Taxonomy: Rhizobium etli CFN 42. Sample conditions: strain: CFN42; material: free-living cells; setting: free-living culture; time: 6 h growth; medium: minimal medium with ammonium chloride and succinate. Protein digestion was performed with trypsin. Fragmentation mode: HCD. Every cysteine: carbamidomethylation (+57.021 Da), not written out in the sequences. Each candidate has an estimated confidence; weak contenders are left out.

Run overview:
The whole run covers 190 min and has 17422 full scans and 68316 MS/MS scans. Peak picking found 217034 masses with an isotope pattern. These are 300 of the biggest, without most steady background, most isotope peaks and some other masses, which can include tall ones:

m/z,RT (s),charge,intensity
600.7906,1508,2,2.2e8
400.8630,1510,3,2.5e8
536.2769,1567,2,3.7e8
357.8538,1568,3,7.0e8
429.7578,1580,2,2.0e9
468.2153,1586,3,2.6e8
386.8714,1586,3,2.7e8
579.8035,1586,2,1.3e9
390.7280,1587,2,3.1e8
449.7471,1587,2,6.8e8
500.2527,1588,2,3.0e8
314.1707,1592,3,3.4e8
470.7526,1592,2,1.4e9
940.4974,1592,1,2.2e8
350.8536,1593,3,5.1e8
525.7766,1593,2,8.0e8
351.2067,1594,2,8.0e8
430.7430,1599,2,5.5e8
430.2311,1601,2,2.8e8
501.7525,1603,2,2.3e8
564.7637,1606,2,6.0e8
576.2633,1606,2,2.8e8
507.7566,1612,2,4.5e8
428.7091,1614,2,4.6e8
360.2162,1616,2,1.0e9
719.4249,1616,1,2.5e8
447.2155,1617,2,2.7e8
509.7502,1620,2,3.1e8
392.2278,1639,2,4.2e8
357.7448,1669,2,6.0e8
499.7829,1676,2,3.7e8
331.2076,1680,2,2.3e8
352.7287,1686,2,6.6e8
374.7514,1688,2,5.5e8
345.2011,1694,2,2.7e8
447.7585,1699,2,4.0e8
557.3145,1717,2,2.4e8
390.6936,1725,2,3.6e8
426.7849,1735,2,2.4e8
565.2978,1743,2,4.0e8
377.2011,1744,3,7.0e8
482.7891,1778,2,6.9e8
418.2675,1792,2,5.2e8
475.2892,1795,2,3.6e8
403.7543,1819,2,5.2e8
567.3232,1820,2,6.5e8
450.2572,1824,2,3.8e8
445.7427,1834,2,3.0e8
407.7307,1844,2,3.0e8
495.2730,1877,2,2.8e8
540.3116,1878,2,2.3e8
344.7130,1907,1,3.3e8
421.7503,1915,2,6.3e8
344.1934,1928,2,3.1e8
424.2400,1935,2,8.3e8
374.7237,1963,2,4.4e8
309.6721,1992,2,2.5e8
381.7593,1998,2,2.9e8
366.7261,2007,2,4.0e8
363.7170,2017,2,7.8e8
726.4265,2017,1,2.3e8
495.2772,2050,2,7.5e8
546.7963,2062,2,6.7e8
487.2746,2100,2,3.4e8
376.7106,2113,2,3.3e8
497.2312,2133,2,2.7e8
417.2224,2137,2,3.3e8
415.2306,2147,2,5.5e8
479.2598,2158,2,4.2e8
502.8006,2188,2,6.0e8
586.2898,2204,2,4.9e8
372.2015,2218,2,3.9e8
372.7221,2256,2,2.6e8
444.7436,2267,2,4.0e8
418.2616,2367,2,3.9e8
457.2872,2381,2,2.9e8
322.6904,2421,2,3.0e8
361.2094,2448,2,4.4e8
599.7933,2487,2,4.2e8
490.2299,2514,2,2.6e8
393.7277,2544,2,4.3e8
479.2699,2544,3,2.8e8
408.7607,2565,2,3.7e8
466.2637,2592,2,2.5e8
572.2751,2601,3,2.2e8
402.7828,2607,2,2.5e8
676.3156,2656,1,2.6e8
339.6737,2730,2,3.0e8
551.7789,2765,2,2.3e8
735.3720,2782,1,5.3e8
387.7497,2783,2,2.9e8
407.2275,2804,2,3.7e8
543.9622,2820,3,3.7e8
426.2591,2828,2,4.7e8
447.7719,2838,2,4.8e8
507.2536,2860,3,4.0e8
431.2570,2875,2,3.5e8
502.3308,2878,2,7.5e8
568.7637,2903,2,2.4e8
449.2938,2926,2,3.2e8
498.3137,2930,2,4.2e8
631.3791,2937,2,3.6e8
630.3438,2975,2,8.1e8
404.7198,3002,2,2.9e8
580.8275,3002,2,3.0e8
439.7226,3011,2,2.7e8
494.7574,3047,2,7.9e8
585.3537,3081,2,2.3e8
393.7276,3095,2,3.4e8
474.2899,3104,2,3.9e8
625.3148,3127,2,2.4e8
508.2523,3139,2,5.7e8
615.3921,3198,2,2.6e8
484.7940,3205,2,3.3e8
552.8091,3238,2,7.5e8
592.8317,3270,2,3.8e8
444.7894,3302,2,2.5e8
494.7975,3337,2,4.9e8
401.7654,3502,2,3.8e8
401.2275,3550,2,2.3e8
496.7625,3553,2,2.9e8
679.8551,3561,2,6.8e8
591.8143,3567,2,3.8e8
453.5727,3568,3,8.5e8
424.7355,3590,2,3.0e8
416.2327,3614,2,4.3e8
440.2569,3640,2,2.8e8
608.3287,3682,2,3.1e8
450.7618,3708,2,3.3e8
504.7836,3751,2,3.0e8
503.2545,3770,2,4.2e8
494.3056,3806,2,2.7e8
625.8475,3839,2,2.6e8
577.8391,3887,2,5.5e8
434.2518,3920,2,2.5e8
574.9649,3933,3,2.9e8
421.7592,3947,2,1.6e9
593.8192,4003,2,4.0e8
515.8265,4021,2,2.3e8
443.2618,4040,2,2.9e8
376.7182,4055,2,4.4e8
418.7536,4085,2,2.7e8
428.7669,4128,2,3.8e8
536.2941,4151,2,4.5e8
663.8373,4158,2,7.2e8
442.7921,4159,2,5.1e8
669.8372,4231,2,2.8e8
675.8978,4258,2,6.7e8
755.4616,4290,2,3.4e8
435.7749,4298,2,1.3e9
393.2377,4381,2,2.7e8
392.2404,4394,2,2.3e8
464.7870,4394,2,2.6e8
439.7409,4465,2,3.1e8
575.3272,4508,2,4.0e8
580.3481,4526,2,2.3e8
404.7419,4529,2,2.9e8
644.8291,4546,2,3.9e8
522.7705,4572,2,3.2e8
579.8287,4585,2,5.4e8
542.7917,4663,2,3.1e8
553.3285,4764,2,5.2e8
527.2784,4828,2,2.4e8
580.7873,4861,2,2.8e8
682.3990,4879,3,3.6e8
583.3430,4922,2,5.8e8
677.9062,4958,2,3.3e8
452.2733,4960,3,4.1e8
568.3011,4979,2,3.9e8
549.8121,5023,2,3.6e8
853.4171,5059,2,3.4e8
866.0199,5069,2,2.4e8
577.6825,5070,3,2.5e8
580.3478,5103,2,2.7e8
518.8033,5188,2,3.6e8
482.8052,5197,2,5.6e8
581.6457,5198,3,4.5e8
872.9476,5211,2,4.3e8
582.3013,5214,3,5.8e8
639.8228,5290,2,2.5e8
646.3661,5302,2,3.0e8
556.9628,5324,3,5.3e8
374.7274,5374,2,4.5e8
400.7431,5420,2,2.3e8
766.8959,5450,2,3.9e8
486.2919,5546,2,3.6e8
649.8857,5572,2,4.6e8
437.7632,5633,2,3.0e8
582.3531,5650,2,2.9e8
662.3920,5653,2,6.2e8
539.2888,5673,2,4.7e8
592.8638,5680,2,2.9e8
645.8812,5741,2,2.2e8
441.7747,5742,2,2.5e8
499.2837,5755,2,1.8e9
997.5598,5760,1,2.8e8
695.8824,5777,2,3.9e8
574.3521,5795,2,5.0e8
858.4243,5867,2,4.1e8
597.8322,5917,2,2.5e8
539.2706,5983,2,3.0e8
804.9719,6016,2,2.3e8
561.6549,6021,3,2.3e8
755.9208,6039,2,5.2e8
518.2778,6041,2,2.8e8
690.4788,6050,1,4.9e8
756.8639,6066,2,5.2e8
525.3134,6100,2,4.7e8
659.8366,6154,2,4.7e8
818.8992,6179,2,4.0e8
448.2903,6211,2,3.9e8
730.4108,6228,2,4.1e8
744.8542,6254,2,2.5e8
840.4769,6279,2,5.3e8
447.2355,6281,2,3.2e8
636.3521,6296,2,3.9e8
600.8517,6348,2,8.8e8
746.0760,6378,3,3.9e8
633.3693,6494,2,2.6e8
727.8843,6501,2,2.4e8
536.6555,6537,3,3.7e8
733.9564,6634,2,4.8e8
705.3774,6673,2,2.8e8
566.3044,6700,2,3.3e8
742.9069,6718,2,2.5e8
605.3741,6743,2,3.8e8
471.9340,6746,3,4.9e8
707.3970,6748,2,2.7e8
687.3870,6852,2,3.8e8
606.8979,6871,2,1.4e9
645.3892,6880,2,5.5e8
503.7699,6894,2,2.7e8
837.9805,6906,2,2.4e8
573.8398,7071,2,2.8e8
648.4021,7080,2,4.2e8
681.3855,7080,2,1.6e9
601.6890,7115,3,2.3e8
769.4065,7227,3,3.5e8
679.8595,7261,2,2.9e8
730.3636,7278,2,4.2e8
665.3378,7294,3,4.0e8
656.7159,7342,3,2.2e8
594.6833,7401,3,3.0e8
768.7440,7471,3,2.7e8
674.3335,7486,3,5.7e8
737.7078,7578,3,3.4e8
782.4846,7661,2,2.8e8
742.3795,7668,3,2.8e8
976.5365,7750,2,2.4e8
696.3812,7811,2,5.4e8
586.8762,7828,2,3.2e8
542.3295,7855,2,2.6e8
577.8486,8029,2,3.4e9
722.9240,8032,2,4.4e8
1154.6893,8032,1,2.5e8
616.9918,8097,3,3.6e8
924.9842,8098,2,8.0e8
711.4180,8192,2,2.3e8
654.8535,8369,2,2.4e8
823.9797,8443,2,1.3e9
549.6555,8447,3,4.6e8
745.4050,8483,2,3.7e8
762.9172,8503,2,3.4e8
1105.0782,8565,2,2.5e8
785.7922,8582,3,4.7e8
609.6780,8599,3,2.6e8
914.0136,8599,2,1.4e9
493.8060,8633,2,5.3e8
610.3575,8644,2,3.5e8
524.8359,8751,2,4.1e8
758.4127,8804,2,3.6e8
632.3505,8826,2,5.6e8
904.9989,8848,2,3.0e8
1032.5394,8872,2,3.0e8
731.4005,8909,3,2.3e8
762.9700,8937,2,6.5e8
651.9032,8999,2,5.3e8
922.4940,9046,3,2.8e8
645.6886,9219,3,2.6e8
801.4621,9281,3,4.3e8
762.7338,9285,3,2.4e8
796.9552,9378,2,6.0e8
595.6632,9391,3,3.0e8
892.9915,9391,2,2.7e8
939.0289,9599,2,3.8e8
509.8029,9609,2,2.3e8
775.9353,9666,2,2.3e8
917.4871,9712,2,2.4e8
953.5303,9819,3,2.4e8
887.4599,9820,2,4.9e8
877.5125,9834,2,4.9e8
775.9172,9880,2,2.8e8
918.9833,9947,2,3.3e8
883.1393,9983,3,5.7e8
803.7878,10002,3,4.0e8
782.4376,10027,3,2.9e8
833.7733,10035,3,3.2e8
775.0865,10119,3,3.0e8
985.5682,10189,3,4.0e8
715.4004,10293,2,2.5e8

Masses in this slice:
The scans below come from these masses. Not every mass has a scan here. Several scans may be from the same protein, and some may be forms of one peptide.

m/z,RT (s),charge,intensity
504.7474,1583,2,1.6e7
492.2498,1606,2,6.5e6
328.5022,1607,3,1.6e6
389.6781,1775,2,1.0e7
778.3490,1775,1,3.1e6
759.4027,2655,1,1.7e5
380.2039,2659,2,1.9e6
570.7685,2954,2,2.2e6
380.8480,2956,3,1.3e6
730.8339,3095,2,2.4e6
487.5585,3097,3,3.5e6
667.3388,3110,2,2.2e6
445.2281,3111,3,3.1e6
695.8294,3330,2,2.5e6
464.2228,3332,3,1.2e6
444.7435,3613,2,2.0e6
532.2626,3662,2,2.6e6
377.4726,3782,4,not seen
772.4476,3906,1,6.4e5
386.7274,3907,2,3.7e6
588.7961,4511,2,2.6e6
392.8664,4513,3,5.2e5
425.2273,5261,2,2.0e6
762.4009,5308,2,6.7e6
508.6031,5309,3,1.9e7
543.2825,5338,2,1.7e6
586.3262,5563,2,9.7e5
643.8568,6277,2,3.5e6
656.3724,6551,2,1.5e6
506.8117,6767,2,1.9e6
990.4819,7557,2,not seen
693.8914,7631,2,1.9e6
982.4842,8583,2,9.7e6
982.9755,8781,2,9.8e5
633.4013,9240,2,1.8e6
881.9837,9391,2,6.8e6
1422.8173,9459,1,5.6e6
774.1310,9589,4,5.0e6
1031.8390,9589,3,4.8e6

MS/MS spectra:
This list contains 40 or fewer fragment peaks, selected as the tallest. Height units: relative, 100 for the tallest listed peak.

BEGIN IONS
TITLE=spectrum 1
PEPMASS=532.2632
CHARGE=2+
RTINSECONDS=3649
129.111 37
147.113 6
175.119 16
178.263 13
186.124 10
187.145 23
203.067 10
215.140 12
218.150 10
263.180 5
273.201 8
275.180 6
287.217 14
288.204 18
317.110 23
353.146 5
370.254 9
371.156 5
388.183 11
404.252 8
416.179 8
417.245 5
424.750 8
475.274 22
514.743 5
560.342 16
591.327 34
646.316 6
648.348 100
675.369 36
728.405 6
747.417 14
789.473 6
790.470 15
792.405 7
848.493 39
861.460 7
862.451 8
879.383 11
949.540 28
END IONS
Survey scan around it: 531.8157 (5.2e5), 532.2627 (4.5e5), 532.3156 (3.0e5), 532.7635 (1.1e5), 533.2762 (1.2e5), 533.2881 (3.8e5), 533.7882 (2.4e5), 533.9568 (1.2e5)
Matches:
1. SDNVGPATFR - 99%
Peak labels: y1+ at 175.119, b2+ at 203.067, b3+ at 317.110, a4+ at 388.183, b4+ at 416.179, y5+ at 591.327, y6+ at 648.348, y7+ at 747.417, y8+ at 861.460

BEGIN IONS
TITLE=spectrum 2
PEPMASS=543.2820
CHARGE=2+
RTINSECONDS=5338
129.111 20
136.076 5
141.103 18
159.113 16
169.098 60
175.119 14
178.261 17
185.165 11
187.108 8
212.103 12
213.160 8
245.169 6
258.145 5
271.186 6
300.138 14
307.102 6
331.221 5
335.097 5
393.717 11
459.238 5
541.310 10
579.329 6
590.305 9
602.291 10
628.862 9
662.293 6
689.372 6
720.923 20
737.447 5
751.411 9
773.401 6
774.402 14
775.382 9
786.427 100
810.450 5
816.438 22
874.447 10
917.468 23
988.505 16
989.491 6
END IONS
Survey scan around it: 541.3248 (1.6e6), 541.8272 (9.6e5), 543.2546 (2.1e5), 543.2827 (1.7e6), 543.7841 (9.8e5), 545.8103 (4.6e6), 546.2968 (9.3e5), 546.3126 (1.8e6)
Matches:
1. PAMPVTQWR - 99%
Peak labels: a2+ at 141.103, b2+ at 169.098, y1+ at 175.119, b3+ at 300.138, y6++ at 393.717, y7++ at 459.238, y4+ at 590.305, y5+ at 689.372, y6+ at 786.427, y7+ at 917.468, y8+ at 988.505

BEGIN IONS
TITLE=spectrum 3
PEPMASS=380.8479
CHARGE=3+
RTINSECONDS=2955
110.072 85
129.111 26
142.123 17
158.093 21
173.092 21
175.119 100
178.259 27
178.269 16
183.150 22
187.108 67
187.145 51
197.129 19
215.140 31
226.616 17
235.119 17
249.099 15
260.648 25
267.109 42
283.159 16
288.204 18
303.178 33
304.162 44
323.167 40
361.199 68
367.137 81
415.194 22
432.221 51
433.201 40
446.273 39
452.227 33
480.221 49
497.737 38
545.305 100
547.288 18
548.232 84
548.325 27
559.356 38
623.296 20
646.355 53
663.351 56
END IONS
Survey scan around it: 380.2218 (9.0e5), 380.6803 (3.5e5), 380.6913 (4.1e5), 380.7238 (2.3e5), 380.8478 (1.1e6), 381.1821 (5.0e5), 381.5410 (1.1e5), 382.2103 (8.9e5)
Matches:
1. DGHGILDEER - 99%
Peak labels: Imm-H at 110.072, y1-NH3+ at 158.093, y1+ at 175.119, y2+ at 304.162, b4+ at 367.137, y3-H2O+ at 415.194, y3+ at 433.201, a5+ at 452.227, b5+ at 480.221, y4+ at 548.232

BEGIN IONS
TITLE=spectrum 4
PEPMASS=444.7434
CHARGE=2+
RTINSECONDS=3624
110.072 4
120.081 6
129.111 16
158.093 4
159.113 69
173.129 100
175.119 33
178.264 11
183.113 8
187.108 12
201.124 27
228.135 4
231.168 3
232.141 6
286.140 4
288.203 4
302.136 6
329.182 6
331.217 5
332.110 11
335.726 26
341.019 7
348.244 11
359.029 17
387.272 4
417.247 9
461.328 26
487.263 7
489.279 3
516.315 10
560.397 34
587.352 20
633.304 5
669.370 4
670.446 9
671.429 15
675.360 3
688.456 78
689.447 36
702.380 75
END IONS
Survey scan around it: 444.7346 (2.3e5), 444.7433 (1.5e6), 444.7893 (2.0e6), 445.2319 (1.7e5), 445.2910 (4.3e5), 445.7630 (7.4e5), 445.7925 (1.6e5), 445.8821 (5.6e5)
Matches:
1. SVDAVLER - 99%
Peak labels: y1-NH3+ at 158.093, a2+ at 159.113, y1+ at 175.119, b2+ at 187.108, int VDA at 286.140, b3+ at 302.136, y3+ at 417.247, y4+ at 516.315, y5+ at 587.352, y6+ at 702.380

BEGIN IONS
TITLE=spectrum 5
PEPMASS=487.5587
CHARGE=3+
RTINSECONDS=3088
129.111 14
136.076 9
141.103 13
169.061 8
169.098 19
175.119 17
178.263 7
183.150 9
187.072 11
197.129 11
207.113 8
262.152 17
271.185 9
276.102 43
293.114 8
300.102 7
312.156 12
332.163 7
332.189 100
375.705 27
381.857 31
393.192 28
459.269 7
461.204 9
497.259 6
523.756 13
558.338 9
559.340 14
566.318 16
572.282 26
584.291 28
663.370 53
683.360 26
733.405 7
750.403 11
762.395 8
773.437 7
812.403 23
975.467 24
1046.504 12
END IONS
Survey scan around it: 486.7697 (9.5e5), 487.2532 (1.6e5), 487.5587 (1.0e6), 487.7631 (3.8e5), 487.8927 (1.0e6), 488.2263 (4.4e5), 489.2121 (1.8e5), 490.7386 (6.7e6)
Matches:
1. EGMPAYEVSNHAR - 99%
Peak labels: Imm-Y at 136.076, b2-H2O+ at 169.061, y1+ at 175.119, b2+ at 187.072, b3-H2O+ at 300.102, int PAY at 332.163, y10+++ at 381.857, int PAYE at 461.204, y4+ at 497.259, y9++ at 523.756, y10++ at 572.282, y5+ at 584.291, y6+ at 683.360, y7+ at 812.403, y8+ at 975.467, y9+ at 1046.504

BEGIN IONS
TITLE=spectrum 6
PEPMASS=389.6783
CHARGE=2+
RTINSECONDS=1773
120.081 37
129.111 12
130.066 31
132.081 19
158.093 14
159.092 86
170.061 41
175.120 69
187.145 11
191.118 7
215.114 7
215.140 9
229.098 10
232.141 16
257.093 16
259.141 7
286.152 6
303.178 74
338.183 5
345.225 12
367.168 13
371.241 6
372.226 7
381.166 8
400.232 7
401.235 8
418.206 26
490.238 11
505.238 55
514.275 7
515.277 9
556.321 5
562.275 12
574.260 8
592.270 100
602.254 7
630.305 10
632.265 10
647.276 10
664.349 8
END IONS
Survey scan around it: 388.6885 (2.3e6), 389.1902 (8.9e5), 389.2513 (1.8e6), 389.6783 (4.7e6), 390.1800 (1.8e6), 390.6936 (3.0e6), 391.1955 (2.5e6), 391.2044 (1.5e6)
Matches:
1. WSSDAGR - 99%
Peak labels: y1-NH3+ at 158.093, Imm-W at 159.092, y1+ at 175.120, y2-NH3+ at 215.114, y2+ at 232.141, y3-NH3+ at 286.152, y3+ at 303.178, p-NH3++ at 381.166, y4+ at 418.206, y5+ at 505.238, y6-H2O+ at 574.260, y6+ at 592.270

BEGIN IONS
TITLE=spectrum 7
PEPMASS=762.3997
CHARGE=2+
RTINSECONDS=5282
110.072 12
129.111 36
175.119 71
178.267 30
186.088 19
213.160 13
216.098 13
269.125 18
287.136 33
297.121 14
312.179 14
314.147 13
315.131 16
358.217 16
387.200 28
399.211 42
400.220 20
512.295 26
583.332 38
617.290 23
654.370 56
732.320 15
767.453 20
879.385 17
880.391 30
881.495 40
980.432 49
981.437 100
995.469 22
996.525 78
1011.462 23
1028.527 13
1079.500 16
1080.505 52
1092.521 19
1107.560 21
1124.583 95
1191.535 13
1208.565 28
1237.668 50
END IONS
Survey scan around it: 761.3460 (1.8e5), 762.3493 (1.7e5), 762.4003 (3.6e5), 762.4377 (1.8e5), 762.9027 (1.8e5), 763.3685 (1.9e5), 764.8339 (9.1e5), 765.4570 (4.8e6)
Matches:
1. ASQLQDNLAALSHR - 99%
Peak labels: Imm-H at 110.072, y1+ at 175.119, int SQ at 216.098, b3-H2O+ at 269.125, b3+ at 287.136, y2+ at 312.179, y3+ at 399.211, b4+ at 400.220, y4+ at 512.295, y5+ at 583.332, y6+ at 654.370, y7+ at 767.453, y8+ at 881.495, y9+ at 996.525, y10+ at 1124.583, y11+ at 1237.668
Probable second peptide in the scan: EGQQVTFDTEPDR/2 at m/z 761.35, with b3+ at 315.131, y3+ at 387.200, y5+ at 617.290, y6+ at 732.320, y7+ at 879.385, y8+ at 980.432, y9+ at 1079.500

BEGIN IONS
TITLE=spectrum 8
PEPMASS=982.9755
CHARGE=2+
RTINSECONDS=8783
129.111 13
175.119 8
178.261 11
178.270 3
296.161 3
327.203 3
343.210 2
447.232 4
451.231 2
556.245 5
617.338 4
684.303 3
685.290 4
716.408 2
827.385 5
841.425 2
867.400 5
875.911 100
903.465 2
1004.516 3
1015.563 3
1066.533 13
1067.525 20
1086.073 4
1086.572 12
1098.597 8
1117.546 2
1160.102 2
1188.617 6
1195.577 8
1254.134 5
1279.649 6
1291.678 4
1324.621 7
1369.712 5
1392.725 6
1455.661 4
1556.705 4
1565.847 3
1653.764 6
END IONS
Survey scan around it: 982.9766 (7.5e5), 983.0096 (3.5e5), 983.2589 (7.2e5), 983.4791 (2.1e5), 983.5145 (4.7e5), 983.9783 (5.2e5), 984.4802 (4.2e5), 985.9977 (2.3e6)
Matches:
1. LTPPTMEQ[Deamidated]PQYNIFER - 65%
2. LTPPTMEQPQ[Deamidated]YNIFER - 30%
Peak labels, assuming the first: y1+ at 175.119, int TPP at 296.161, y3+ at 451.231, int PPTME at 556.245, int PPTMEQ[Deamidated] at 685.290, y13++ at 827.385, y6+ at 841.425, y14-NH3++ at 867.400, y14++ at 875.911, y8+ at 1066.533, y9+ at 1195.577, y10+ at 1324.621, y11+ at 1455.661, y12+ at 1556.705, y13+ at 1653.764

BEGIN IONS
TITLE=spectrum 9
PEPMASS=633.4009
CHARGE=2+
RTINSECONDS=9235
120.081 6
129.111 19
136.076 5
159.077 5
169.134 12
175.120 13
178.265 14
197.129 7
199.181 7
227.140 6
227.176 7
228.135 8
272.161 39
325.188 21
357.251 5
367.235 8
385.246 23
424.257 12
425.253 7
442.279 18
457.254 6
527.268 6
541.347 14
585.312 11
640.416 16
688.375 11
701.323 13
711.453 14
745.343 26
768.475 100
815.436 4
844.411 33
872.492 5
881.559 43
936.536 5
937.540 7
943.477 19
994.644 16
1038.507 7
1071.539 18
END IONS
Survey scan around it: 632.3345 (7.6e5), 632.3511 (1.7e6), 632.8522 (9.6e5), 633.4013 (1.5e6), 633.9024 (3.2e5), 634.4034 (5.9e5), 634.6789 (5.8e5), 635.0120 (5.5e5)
Matches:
1. SAILLGAVVPGIR - 99%
Peak labels: b2+ at 159.077, int VP-CO at 169.134, y1+ at 175.120, int VP at 197.129, int IL-CO at 199.181, int IL at 227.176, int GAV at 228.135, b3+ at 272.161, a4+ at 357.251, b4-H2O+ at 367.235, b4+ at 385.246, y4-NH3+ at 425.253, y4+ at 442.279, y5+ at 541.347, y6+ at 640.416, y7+ at 711.453, y8+ at 768.475, y9+ at 881.559, y10+ at 994.644

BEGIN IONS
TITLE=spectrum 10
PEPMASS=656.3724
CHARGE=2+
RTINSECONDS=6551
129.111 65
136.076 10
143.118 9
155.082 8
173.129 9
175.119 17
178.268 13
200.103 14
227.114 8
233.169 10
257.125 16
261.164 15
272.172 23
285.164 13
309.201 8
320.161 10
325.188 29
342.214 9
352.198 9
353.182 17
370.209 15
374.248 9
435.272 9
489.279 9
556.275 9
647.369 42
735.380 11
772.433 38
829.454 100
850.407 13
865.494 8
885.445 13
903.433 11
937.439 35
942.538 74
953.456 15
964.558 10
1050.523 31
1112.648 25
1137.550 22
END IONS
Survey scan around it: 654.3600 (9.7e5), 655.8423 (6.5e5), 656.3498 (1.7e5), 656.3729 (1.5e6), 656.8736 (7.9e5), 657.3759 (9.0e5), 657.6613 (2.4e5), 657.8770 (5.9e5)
Matches:
1. QAGILGPSVLGSGR - 99%
Peak labels: int GP at 155.082, y1+ at 175.119, b2+ at 200.103, b3+ at 257.125, a4+ at 342.214, b4-H2O+ at 352.198, b4-NH3+ at 353.182, b4+ at 370.209, y5+ at 489.279, p-H2O++ at 647.369, y8+ at 772.433, y9+ at 829.454, y10+ at 942.538, y12+ at 1112.648

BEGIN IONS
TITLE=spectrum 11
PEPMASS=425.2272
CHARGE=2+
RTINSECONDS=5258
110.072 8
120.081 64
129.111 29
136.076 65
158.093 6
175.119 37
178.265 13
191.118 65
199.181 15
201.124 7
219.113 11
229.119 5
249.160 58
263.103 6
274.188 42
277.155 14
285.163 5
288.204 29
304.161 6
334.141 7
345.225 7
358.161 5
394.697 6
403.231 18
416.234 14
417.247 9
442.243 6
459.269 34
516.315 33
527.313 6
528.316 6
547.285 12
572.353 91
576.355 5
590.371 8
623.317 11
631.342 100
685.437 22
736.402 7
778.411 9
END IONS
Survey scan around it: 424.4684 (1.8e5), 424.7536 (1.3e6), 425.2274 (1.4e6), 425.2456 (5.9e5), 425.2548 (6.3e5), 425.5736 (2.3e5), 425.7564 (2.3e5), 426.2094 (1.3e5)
Matches:
1. AFDIEVR - 99%
Peak labels: Imm-F at 120.081, y1-NH3+ at 158.093, y1+ at 175.119, a2+ at 191.118, int DI-CO at 201.124, b2+ at 219.113, int DI at 229.119, int FD at 263.103, y2+ at 274.188, b3+ at 334.141, int DIE at 358.161, y3+ at 403.231, y4+ at 516.315, y5+ at 631.342, y6+ at 778.411

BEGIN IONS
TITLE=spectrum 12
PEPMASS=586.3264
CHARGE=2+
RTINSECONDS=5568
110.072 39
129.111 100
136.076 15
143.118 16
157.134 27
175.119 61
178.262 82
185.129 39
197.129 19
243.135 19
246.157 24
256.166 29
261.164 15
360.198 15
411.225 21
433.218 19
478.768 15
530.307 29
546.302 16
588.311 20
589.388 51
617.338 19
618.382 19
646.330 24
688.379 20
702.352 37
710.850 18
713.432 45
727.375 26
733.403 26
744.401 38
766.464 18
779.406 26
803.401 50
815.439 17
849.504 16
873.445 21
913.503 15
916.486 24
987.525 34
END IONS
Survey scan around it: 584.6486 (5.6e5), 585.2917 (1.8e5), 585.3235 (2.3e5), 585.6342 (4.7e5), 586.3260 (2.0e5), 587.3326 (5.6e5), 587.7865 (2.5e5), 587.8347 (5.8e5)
Matches:
1. VSLGVQALNDR - 55%
Peak labels: y1+ at 175.119, y5+ at 588.311, y7+ at 815.439

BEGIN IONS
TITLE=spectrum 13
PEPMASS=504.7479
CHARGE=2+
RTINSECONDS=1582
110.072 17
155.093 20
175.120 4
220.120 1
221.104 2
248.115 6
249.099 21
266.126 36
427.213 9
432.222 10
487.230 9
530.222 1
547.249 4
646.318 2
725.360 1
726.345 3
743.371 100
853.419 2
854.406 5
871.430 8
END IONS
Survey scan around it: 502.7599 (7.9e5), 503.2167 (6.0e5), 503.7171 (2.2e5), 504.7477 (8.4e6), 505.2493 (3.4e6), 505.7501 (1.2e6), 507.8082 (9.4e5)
Matches:
1. HQPVDQER - 99%
Peak labels: Imm-H at 110.072, y1+ at 175.120, b2-H2O+ at 248.115, b2-NH3+ at 249.099, b2+ at 266.126, y7-H2O++ at 427.213, y3+ at 432.222, y4-NH3+ at 530.222, y4+ at 547.249, y5+ at 646.318, y6-H2O+ at 725.360, y6-NH3+ at 726.345, y6+ at 743.371, y7-H2O+ at 853.419, y7-NH3+ at 854.406, y7+ at 871.430

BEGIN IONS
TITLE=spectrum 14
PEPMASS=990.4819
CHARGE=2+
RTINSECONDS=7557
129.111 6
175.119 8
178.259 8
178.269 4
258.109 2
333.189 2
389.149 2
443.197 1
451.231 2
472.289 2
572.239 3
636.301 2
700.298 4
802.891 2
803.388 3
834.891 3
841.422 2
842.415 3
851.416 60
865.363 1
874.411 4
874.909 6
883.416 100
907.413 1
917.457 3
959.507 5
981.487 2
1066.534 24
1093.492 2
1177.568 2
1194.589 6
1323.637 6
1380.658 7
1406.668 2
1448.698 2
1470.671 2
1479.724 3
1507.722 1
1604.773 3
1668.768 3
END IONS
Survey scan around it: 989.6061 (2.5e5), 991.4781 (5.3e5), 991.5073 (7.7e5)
Matches:
1. LTPPTM[Oxidation]EQPQYNIFER - 50%
2. ITPPTM[Oxidation]EQPQYNIFER - 50%
Peak labels, assuming the first: y1+ at 175.119, int EQ at 258.109, int PPTM[Oxidation] at 443.197, y3+ at 451.231, int PPTM[Oxidation]E at 572.239, int PPTM[Oxidation]EQ at 700.298, y13-CH4SO++ at 802.891, y13-CH4SO++ isotope at 803.388, y13++ at 834.891, y6+ at 841.422, y14-CH4SO++ at 851.416, y14-H2O++ at 874.411, y14-NH3++ at 874.909, y14++ at 883.416, y8+ at 1066.534, y9-NH3+ at 1177.568, y9+ at 1194.589, y10+ at 1323.637, y11-CH4SO+ at 1406.668, y11+ at 1470.671, y12-CH4SO+ at 1507.722, y13-CH4SO+ at 1604.773, y13+ at 1668.768

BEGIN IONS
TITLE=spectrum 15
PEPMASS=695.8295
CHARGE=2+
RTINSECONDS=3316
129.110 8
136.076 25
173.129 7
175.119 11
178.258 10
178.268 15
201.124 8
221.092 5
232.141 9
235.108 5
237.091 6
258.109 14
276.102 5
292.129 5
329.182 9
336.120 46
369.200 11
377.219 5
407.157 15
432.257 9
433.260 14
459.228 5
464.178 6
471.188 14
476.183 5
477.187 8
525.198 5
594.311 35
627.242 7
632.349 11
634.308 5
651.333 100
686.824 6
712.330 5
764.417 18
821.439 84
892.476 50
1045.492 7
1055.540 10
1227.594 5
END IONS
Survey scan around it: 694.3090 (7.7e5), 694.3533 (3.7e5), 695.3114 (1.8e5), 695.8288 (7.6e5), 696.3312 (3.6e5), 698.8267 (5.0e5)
Matches:
1. YGDYAGIGPGAHGR - 99%
Peak labels: Imm-Y at 136.076, y1+ at 175.119, b2+ at 221.092, y2+ at 232.141, int YA at 235.108, int YAG at 292.129, b3+ at 336.120, y3+ at 369.200, int GDYA at 407.157, y6+ at 594.311, b6+ at 627.242, y7-NH3+ at 634.308, y7+ at 651.333, p-H2O++ at 686.824, y8+ at 764.417, y9+ at 821.439, y10+ at 892.476, y11+ at 1055.540, y13+ at 1227.594

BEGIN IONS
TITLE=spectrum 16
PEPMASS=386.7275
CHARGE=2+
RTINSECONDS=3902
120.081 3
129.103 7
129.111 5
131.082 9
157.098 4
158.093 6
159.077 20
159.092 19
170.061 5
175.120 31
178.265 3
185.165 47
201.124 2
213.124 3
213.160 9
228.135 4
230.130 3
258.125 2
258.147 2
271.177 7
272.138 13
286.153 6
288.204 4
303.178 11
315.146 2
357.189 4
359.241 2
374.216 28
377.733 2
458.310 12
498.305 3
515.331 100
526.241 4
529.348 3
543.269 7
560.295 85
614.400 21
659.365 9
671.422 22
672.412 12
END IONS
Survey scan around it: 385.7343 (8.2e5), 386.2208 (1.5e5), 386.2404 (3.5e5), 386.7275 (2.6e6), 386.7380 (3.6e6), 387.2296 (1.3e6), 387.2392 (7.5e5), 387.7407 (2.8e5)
Matches:
1. LVWAGAR - 99%
Peak labels: y1-NH3+ at 158.093, Imm-W at 159.092, y1+ at 175.120, a2+ at 185.165, b2+ at 213.160, int WA-CO at 230.130, int WA at 258.125, y5-NH3++ at 272.138, y3-NH3+ at 286.153, y3+ at 303.178, int WAG at 315.146, y4-NH3+ at 357.189, y4+ at 374.216, y5-NH3+ at 543.269, y5+ at 560.295, y6+ at 659.365

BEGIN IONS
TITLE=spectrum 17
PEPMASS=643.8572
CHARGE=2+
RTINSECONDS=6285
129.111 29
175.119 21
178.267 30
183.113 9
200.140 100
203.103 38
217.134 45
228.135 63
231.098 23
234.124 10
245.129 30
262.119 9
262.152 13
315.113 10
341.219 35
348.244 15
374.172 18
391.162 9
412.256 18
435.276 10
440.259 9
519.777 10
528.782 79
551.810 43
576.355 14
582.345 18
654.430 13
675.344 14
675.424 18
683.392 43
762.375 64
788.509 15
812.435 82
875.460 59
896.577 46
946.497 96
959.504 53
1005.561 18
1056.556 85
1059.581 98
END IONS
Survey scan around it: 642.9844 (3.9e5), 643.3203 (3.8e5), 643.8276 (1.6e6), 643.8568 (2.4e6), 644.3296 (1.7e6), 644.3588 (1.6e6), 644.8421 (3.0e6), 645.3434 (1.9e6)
Matches:
1. NILALSNEAVSR - 99%
Peak labels: y1+ at 175.119, a2+ at 200.140, b2+ at 228.135, y2+ at 262.152, b3+ at 341.219, b4+ at 412.256, y6+ at 675.344, y7+ at 762.375, y8+ at 875.460, y9+ at 946.497, y10+ at 1059.581

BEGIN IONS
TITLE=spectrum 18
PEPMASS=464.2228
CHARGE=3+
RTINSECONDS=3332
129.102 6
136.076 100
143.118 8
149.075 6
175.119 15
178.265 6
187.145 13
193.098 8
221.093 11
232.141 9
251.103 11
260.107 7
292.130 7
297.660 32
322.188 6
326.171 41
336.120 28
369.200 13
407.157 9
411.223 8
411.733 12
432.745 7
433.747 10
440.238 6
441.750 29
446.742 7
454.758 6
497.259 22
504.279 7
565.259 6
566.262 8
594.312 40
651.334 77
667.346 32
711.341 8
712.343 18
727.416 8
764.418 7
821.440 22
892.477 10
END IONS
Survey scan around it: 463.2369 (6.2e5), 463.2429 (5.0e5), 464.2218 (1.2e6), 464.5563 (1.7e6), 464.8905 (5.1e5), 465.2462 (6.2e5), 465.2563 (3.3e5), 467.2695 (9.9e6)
Same neutral mass as scan 15, in a different charge state and at about the same time. Shared peaks include scan 15's y1+, y2+, y3+, y6+, y7+, y8+, y9+ and y10+.
Matches:
1. YGDYAGIGPGAHGR - 99%
Peak labels: Imm-Y at 136.076, y1+ at 175.119, a2+ at 193.098, b2+ at 221.093, y2+ at 232.141, int YAG at 292.130, y6++ at 297.660, y7++ at 326.171, b3+ at 336.120, y3+ at 369.200, int GDYA at 407.157, y9++ at 411.223, y4+ at 440.238, y10++ at 446.742, y5+ at 497.259, y6+ at 594.312, y7+ at 651.334, y8+ at 764.418, y9+ at 821.440, y10+ at 892.477

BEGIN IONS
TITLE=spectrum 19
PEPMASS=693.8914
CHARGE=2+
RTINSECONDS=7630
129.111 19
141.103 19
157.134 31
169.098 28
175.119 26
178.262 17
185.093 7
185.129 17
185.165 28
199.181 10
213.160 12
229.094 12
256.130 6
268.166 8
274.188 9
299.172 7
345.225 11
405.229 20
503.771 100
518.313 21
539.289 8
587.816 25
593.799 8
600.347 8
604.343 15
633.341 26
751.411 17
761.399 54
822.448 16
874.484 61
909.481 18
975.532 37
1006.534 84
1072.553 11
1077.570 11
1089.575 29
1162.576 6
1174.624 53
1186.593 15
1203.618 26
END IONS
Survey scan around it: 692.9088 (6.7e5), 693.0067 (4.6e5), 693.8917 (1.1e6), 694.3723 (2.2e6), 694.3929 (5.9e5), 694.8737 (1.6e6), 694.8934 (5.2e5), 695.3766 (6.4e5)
Matches:
1. VIPAPSAFSLAASR - 99%
Peak labels: int PA-CO at 141.103, int LA-CO at 157.134, int PA at 169.098, y1+ at 175.119, int PS at 185.093, int LA at 185.129, a2+ at 185.165, b2+ at 213.160, int APS at 256.130, y10++ at 503.771, y11++ at 539.289, y12++ at 587.816, y6+ at 604.343, y7+ at 751.411, y8+ at 822.448, y9+ at 909.481, y10+ at 1006.534, y11+ at 1077.570, y12+ at 1174.624

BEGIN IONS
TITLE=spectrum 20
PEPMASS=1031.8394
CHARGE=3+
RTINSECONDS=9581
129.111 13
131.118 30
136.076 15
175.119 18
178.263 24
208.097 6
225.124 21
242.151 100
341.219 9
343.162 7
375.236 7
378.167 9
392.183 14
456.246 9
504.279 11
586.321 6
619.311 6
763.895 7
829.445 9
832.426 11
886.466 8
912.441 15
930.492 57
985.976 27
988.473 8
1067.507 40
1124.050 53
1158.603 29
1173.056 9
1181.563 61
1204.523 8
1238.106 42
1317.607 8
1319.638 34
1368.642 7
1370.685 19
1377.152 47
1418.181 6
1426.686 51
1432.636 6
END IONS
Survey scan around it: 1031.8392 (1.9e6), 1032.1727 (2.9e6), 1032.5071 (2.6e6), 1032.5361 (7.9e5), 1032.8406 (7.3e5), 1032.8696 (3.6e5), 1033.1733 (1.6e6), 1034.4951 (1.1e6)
Matches:
1. LQVDYLDLYFCHRPDIDTPVEETVR - 99%
Peak labels: Imm-Y at 136.076, y1+ at 175.119, b2-NH3+ at 225.124, b2+ at 242.151, b3+ at 341.219, int QVD at 343.162, y3+ at 375.236, int VDY at 378.167, int DYL at 392.183, b4+ at 456.246, y4+ at 504.279, b5+ at 619.311, y13++ at 763.895, y7+ at 829.445, y14++ at 832.426, y15++ at 912.441, y8+ at 930.492, y16++ at 985.976, y17++ at 1067.507, y18++ at 1124.050, y10+ at 1158.603, b19-NH3++ at 1173.056, b19++ at 1181.563, y20++ at 1238.106, y21++ at 1319.638, y22-NH3++ at 1368.642, y12+ at 1370.685, y22++ at 1377.152, y23-NH3++ at 1418.181, y23++ at 1426.686

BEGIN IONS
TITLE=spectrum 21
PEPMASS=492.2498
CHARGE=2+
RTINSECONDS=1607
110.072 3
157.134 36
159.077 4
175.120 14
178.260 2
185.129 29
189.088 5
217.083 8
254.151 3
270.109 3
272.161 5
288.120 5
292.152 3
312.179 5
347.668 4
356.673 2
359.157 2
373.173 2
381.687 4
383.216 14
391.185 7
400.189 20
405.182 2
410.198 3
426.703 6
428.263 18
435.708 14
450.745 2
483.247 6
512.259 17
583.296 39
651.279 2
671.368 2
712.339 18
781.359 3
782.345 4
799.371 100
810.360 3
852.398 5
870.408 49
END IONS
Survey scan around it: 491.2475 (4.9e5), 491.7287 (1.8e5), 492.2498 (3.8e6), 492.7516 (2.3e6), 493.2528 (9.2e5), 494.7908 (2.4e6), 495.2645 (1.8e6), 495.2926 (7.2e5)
Matches:
1. IASEAEAHR - 99%
Peak labels: Imm-H at 110.072, a2+ at 157.134, int AS at 159.077, y1+ at 175.120, b2+ at 185.129, int SE-CO at 189.088, int SE at 217.083, b3-H2O+ at 254.151, int ASE-H2O at 270.109, b3+ at 272.161, int ASE at 288.120, y5++ at 292.152, y2+ at 312.179, y6-H2O++ at 347.668, y6++ at 356.673, int ASEA at 359.157, y3+ at 383.216, y7-H2O++ at 391.185, y7++ at 400.189, y8-H2O++ at 426.703, y8++ at 435.708, p-H2O++ at 483.247, y4+ at 512.259, y5+ at 583.296, y6+ at 712.339, y7-H2O+ at 781.359, y7-NH3+ at 782.345, y7+ at 799.371, y8-H2O+ at 852.398, y8+ at 870.408

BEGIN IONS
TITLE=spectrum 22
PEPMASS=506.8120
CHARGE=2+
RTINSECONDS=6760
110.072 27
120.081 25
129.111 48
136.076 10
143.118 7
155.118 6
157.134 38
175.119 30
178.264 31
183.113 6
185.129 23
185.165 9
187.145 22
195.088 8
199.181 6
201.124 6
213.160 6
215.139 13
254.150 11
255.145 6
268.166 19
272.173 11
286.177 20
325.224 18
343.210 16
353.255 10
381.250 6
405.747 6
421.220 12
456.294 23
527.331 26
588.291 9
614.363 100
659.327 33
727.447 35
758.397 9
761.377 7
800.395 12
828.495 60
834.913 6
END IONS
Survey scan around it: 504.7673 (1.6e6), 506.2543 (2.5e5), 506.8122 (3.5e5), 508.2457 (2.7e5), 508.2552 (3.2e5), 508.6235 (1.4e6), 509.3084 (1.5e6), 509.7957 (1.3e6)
Matches:
1. ALTLSALAPR - 99%
Peak labels: a2+ at 157.134, y1+ at 175.119, int LS-H2O at 183.113, b2+ at 185.129, int LT-CO at 187.145, int LS at 201.124, int LT at 215.139, y2-NH3+ at 255.145, b3-H2O+ at 268.166, y2+ at 272.173, b3+ at 286.177, y3+ at 343.210, b4-H2O+ at 381.250, y8-H2O++ at 405.747, y4+ at 456.294, y5+ at 527.331, y6+ at 614.363, y7+ at 727.447, y8+ at 828.495

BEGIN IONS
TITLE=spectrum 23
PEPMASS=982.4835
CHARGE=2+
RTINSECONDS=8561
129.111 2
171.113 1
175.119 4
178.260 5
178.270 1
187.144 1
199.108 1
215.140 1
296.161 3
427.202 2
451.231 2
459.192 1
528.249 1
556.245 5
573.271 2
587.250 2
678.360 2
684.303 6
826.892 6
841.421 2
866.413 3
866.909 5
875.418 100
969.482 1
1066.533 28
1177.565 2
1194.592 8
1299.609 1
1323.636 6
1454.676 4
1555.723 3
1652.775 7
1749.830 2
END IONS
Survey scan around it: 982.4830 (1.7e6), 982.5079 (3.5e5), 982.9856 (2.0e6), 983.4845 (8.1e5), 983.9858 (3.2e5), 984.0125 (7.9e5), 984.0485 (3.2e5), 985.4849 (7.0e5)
Matches:
1. LTPPTMEQPQYNIFER - 50%
2. ITPPTMEQPQYNIFER - 50%
Peak labels, assuming the first: int TP-CO at 171.113, y1+ at 175.119, a2+ at 187.144, int TP at 199.108, b2+ at 215.140, int TPP at 296.161, int PPTM at 427.202, y3+ at 451.231, int PTME at 459.192, int PPTME at 556.245, int PTMEQ at 587.250, y5+ at 678.360, int PPTMEQ at 684.303, y13++ at 826.892, y6+ at 841.421, y14-H2O++ at 866.413, y14-NH3++ at 866.909, y14++ at 875.418, y7+ at 969.482, y8+ at 1066.533, y9-NH3+ at 1177.565, y9+ at 1194.592, y10+ at 1323.636, y11+ at 1454.676, y12+ at 1555.723, y13+ at 1652.775, y14+ at 1749.830

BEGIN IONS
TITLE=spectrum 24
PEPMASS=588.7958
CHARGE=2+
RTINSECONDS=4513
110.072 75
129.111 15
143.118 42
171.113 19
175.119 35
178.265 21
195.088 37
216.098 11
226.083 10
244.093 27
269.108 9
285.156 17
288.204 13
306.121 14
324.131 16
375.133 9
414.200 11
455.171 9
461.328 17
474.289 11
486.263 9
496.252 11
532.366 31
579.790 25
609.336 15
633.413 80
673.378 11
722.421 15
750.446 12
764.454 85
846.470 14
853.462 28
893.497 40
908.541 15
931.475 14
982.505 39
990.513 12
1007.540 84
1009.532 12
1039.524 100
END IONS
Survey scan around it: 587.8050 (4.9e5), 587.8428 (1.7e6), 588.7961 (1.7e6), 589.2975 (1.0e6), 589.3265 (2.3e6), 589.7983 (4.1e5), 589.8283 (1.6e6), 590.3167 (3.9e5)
Matches:
1. HGEMLLSYAR - 99%
Peak labels: Imm-H at 110.072, y1+ at 175.119, b2+ at 195.088, b3-H2O+ at 306.121, b3+ at 324.131, b4+ at 455.171, y4+ at 496.252, p-H2O++ at 579.790, y5+ at 609.336, y6+ at 722.421, y7+ at 853.462, y8+ at 982.505, y9+ at 1039.524

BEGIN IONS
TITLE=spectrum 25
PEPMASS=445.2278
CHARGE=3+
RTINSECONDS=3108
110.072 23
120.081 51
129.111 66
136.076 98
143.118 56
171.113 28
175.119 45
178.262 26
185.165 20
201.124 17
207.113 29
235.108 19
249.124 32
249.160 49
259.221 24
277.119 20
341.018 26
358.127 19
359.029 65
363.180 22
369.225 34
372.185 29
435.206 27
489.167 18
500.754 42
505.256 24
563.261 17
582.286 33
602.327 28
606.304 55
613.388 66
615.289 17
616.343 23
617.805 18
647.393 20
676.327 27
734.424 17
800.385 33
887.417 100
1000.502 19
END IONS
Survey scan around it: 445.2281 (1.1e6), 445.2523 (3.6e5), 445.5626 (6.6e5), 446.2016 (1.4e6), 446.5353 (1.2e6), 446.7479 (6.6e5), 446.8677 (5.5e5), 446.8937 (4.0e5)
Matches:
1. VAYLSGHTMAQR - 99%
Peak labels: Imm-H at 110.072, Imm-Y at 136.076, a2+ at 143.118, b2+ at 171.113, y1+ at 175.119, int LS at 201.124, int AY-CO at 207.113, int AY at 235.108, y6-H2O++ at 363.180, y6++ at 372.185, y8-H2O++ at 435.206, y9++ at 500.754, y4+ at 505.256, y10++ at 582.286, y5+ at 606.304, y11++ at 617.805, y7+ at 800.385, y8+ at 887.417, y9+ at 1000.502

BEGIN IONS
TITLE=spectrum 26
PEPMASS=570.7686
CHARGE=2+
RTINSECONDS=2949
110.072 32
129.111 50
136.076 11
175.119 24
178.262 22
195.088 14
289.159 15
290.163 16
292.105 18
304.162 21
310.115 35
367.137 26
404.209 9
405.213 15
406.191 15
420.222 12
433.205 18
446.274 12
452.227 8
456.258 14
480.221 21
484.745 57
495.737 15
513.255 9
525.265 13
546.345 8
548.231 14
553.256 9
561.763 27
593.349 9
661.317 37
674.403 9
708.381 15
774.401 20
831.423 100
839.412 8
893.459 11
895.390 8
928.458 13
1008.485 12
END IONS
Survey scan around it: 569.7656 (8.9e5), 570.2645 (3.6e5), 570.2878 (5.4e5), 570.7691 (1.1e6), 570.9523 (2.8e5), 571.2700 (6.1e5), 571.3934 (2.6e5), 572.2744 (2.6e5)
Same neutral mass as scan 3, at another charge and at about the same time. Shared peaks include scan 3's b4+, b5+, y1+, y2+, y3+ and y4+.
Matches:
1. DGHGILDEER - 99%
Peak labels: Imm-H at 110.072, y1+ at 175.119, int GH at 195.088, b3-H2O+ at 292.105, y2+ at 304.162, b3+ at 310.115, b4+ at 367.137, y3+ at 433.205, a5+ at 452.227, b5+ at 480.221, y8++ at 484.745, y9++ at 513.255, y4+ at 548.231, p-H2O++ at 561.763, y5+ at 661.317, y6+ at 774.401, y7+ at 831.423, y9-NH3+ at 1008.485

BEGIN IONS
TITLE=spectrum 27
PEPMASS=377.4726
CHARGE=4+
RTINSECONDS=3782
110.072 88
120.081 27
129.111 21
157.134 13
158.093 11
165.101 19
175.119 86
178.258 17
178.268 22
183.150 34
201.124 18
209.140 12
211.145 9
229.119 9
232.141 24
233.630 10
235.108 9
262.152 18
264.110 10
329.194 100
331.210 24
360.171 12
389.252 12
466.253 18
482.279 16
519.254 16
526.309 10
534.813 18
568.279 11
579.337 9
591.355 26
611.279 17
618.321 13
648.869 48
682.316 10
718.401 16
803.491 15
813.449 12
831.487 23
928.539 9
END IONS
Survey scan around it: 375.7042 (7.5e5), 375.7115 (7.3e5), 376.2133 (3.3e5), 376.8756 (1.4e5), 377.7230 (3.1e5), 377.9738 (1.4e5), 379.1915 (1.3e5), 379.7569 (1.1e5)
Matches:
1. PLDLVRPHLHPGR - 99%
Peak labels: Imm-H at 110.072, y1-NH3+ at 158.093, y3++ at 165.101, y1+ at 175.119, a2+ at 183.150, int LD-CO at 201.124, b2+ at 211.145, int LD at 229.119, y2+ at 232.141, y4++ at 233.630, y3+ at 329.194, y4+ at 466.253, y9++ at 534.813, y5+ at 579.337, y10++ at 591.355, y11++ at 648.869, y7+ at 813.449, b8+ at 928.539

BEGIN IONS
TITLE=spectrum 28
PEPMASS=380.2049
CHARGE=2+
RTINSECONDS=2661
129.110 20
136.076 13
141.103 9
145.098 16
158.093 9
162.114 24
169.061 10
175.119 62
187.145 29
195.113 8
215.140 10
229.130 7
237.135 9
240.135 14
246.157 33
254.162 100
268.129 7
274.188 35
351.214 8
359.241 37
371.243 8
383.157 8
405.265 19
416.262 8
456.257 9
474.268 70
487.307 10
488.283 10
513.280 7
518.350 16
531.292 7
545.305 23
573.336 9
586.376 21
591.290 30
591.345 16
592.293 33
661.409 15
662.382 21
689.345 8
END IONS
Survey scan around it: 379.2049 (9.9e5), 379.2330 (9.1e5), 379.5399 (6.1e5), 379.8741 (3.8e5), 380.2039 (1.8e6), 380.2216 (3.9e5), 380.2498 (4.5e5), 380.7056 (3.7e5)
Matches:
1. EGVDLAR - 98%
Peak labels: y1-NH3+ at 158.093, b2-H2O+ at 169.061, y1+ at 175.119, y2-NH3+ at 229.130, y2+ at 246.157, b3-H2O+ at 268.129, y3+ at 359.241, b4-H2O+ at 383.157, y4-H2O+ at 456.257, y4+ at 474.268, y5+ at 573.336

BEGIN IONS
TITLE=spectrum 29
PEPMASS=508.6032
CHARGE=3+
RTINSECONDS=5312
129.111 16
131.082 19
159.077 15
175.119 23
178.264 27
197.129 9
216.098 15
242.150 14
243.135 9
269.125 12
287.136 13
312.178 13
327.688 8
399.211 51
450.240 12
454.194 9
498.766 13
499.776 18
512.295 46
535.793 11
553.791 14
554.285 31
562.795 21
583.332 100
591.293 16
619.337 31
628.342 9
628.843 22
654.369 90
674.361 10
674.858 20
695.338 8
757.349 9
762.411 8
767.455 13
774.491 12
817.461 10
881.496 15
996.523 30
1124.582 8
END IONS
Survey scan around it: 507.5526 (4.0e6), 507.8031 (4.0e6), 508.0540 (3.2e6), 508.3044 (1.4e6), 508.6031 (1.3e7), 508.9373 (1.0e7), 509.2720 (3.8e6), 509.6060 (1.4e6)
Same neutral mass as scan 7, in a different charge state and at about the same time. Recurring here: scan 7's y3+, y4+, y5+, y6+, y7+, y8+, y9+ and y10+.
Matches:
1. ASQLQDNLAALSHR - 99%
Peak labels: a2+ at 131.082, b2+ at 159.077, y1+ at 175.119, int SQ at 216.098, int QL at 242.150, b3-H2O+ at 269.125, b3+ at 287.136, y2+ at 312.178, y6++ at 327.688, y3+ at 399.211, y9++ at 498.766, y4+ at 512.295, y10-H2O++ at 553.791, y10-NH3++ at 554.285, y10++ at 562.795, y5+ at 583.332, y11++ at 619.337, y6+ at 654.369, y12-H2O++ at 674.361, y12-NH3++ at 674.858, b7+ at 757.349, y7+ at 767.455, y8+ at 881.496, y9+ at 996.523, y10+ at 1124.582

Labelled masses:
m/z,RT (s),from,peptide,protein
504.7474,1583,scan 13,HQPVDQER,hemNch
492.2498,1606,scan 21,IASEAEAHR,Probable DNA processing chain A protein (Q2K9P8)
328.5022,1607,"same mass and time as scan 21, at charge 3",IASEAEAHR,Probable DNA processing chain A protein (Q2K9P8)
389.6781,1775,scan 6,WSSDAGR,Probable voltage-gated potassium channel beta subunit protein (Q2K8V0)
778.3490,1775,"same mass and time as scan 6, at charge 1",WSSDAGR,Probable voltage-gated potassium channel beta subunit protein (Q2K8V0)
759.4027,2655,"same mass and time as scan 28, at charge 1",EGVDLAR,hemNch
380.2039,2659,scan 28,EGVDLAR,hemNch
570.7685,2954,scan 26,DGHGILDEER,hemNch
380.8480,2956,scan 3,DGHGILDEER,hemNch
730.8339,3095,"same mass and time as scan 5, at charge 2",EGMPAYEVSNHAR,hemNch
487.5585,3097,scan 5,EGMPAYEVSNHAR,hemNch
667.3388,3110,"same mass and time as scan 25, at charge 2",VAYLSGHTMAQR,HTH-type transcriptional regulator TtuA (Q2K7B1)
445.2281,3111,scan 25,VAYLSGHTMAQR,HTH-type transcriptional regulator TtuA (Q2K7B1)
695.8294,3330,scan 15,YGDYAGIGPGAHGR,hemNch
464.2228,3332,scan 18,YGDYAGIGPGAHGR,hemNch
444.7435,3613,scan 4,SVDAVLER,cobL
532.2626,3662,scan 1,SDNVGPATFR,Probable DNA processing chain A protein (Q2K9P8)
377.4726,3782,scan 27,PLDLVRPHLHPGR,cobL
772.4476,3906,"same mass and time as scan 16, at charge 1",LVWAGAR,HTH-type transcriptional regulator TtuA (Q2K7B1)
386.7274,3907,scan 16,LVWAGAR,HTH-type transcriptional regulator TtuA (Q2K7B1)
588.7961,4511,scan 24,HGEMLLSYAR,HTH-type transcriptional regulator TtuA (Q2K7B1)
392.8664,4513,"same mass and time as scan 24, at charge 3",HGEMLLSYAR,HTH-type transcriptional regulator TtuA (Q2K7B1)
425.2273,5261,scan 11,AFDIEVR,fdsB
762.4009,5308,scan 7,ASQLQDNLAALSHR,Probable voltage-gated potassium channel beta subunit protein (Q2K8V0)
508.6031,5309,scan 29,ASQLQDNLAALSHR,Probable voltage-gated potassium channel beta subunit protein (Q2K8V0)
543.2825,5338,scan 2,PAMPVTQWR,cobL
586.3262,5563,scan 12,VSLGVQALNDR (uncertain),"hemNch, if the peptide is right"
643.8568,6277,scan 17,NILALSNEAVSR,HTH-type transcriptional regulator TtuA (Q2K7B1)
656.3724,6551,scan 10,QAGILGPSVLGSGR,fdsB
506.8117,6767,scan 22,ALTLSALAPR,cobL
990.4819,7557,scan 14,LTPPTM[Oxidation]EQPQYNIFER (I or L uncertain),Probable voltage-gated potassium channel beta subunit protein (Q2K8V0)
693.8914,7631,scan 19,VIPAPSAFSLAASR,cobL
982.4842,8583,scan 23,LTPPTMEQPQYNIFER (I or L uncertain),Probable voltage-gated potassium channel beta subunit protein (Q2K8V0)
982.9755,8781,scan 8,LTPPTMEQ[Deamidated]PQYNIFER (site uncertain),Probable voltage-gated potassium channel beta subunit protein (Q2K8V0)
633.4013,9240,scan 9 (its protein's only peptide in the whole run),SAILLGAVVPGIR,Metalloendopeptidase protein (Q2K2W6) (rests on one peptide)
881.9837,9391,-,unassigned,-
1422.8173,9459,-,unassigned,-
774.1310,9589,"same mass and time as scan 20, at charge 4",LQVDYLDLYFCHRPDIDTPVEETVR,Probable voltage-gated potassium channel beta subunit protein (Q2K8V0)
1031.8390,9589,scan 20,LQVDYLDLYFCHRPDIDTPVEETVR,Probable voltage-gated potassium channel beta subunit protein (Q2K8V0)

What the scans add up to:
- Scans 1 and 21: 2 peptides of Probable DNA processing chain A protein (RHE_CH01639, Q2K9P8). These scans cover residues 27-36 and 67-75 of its 380 residues.
- Scans 2, 4, 19, 22 and 27: 5 peptides of Precorrin-6Y C5,15-methyltransferase (Decarboxylating) protein (cobL, Q2JZY7). These scans cover residues 68-75, 108-121, 138-150, 248-257 and 398-406 of its 410 residues.
- Scans 3, 5, 13, 15, 18, 26 and 28: 5 peptides of Heme chaperone HemW (hemNch, Q2KDA4). These scans cover residues 48-55, 251-263, 277-290, 316-325 and 344-350 of its 400 residues. Scan 12 may belong here too.
- Scans 6, 7, 8, 14, 20, 23 and 29: 4 peptides of Probable voltage-gated potassium channel beta subunit protein (RHE_CH01950, Q2K8V0). These scans cover residues 111-135, 171-186, 241-247 and 291-304 of its 329 residues.
- Scans 10 and 11: 2 peptides of Formate dehydrogenase, beta subunit protein (fdsB, Q2K3I2). These scans cover residues 242-262 of its 518 residues.
- Scans 16, 17, 24 and 25: 4 peptides of HTH-type transcriptional regulator TtuA (RHE_CH02498, Q2K7B1). These scans cover residues 71-92, 174-180 and 218-229 of its 299 residues.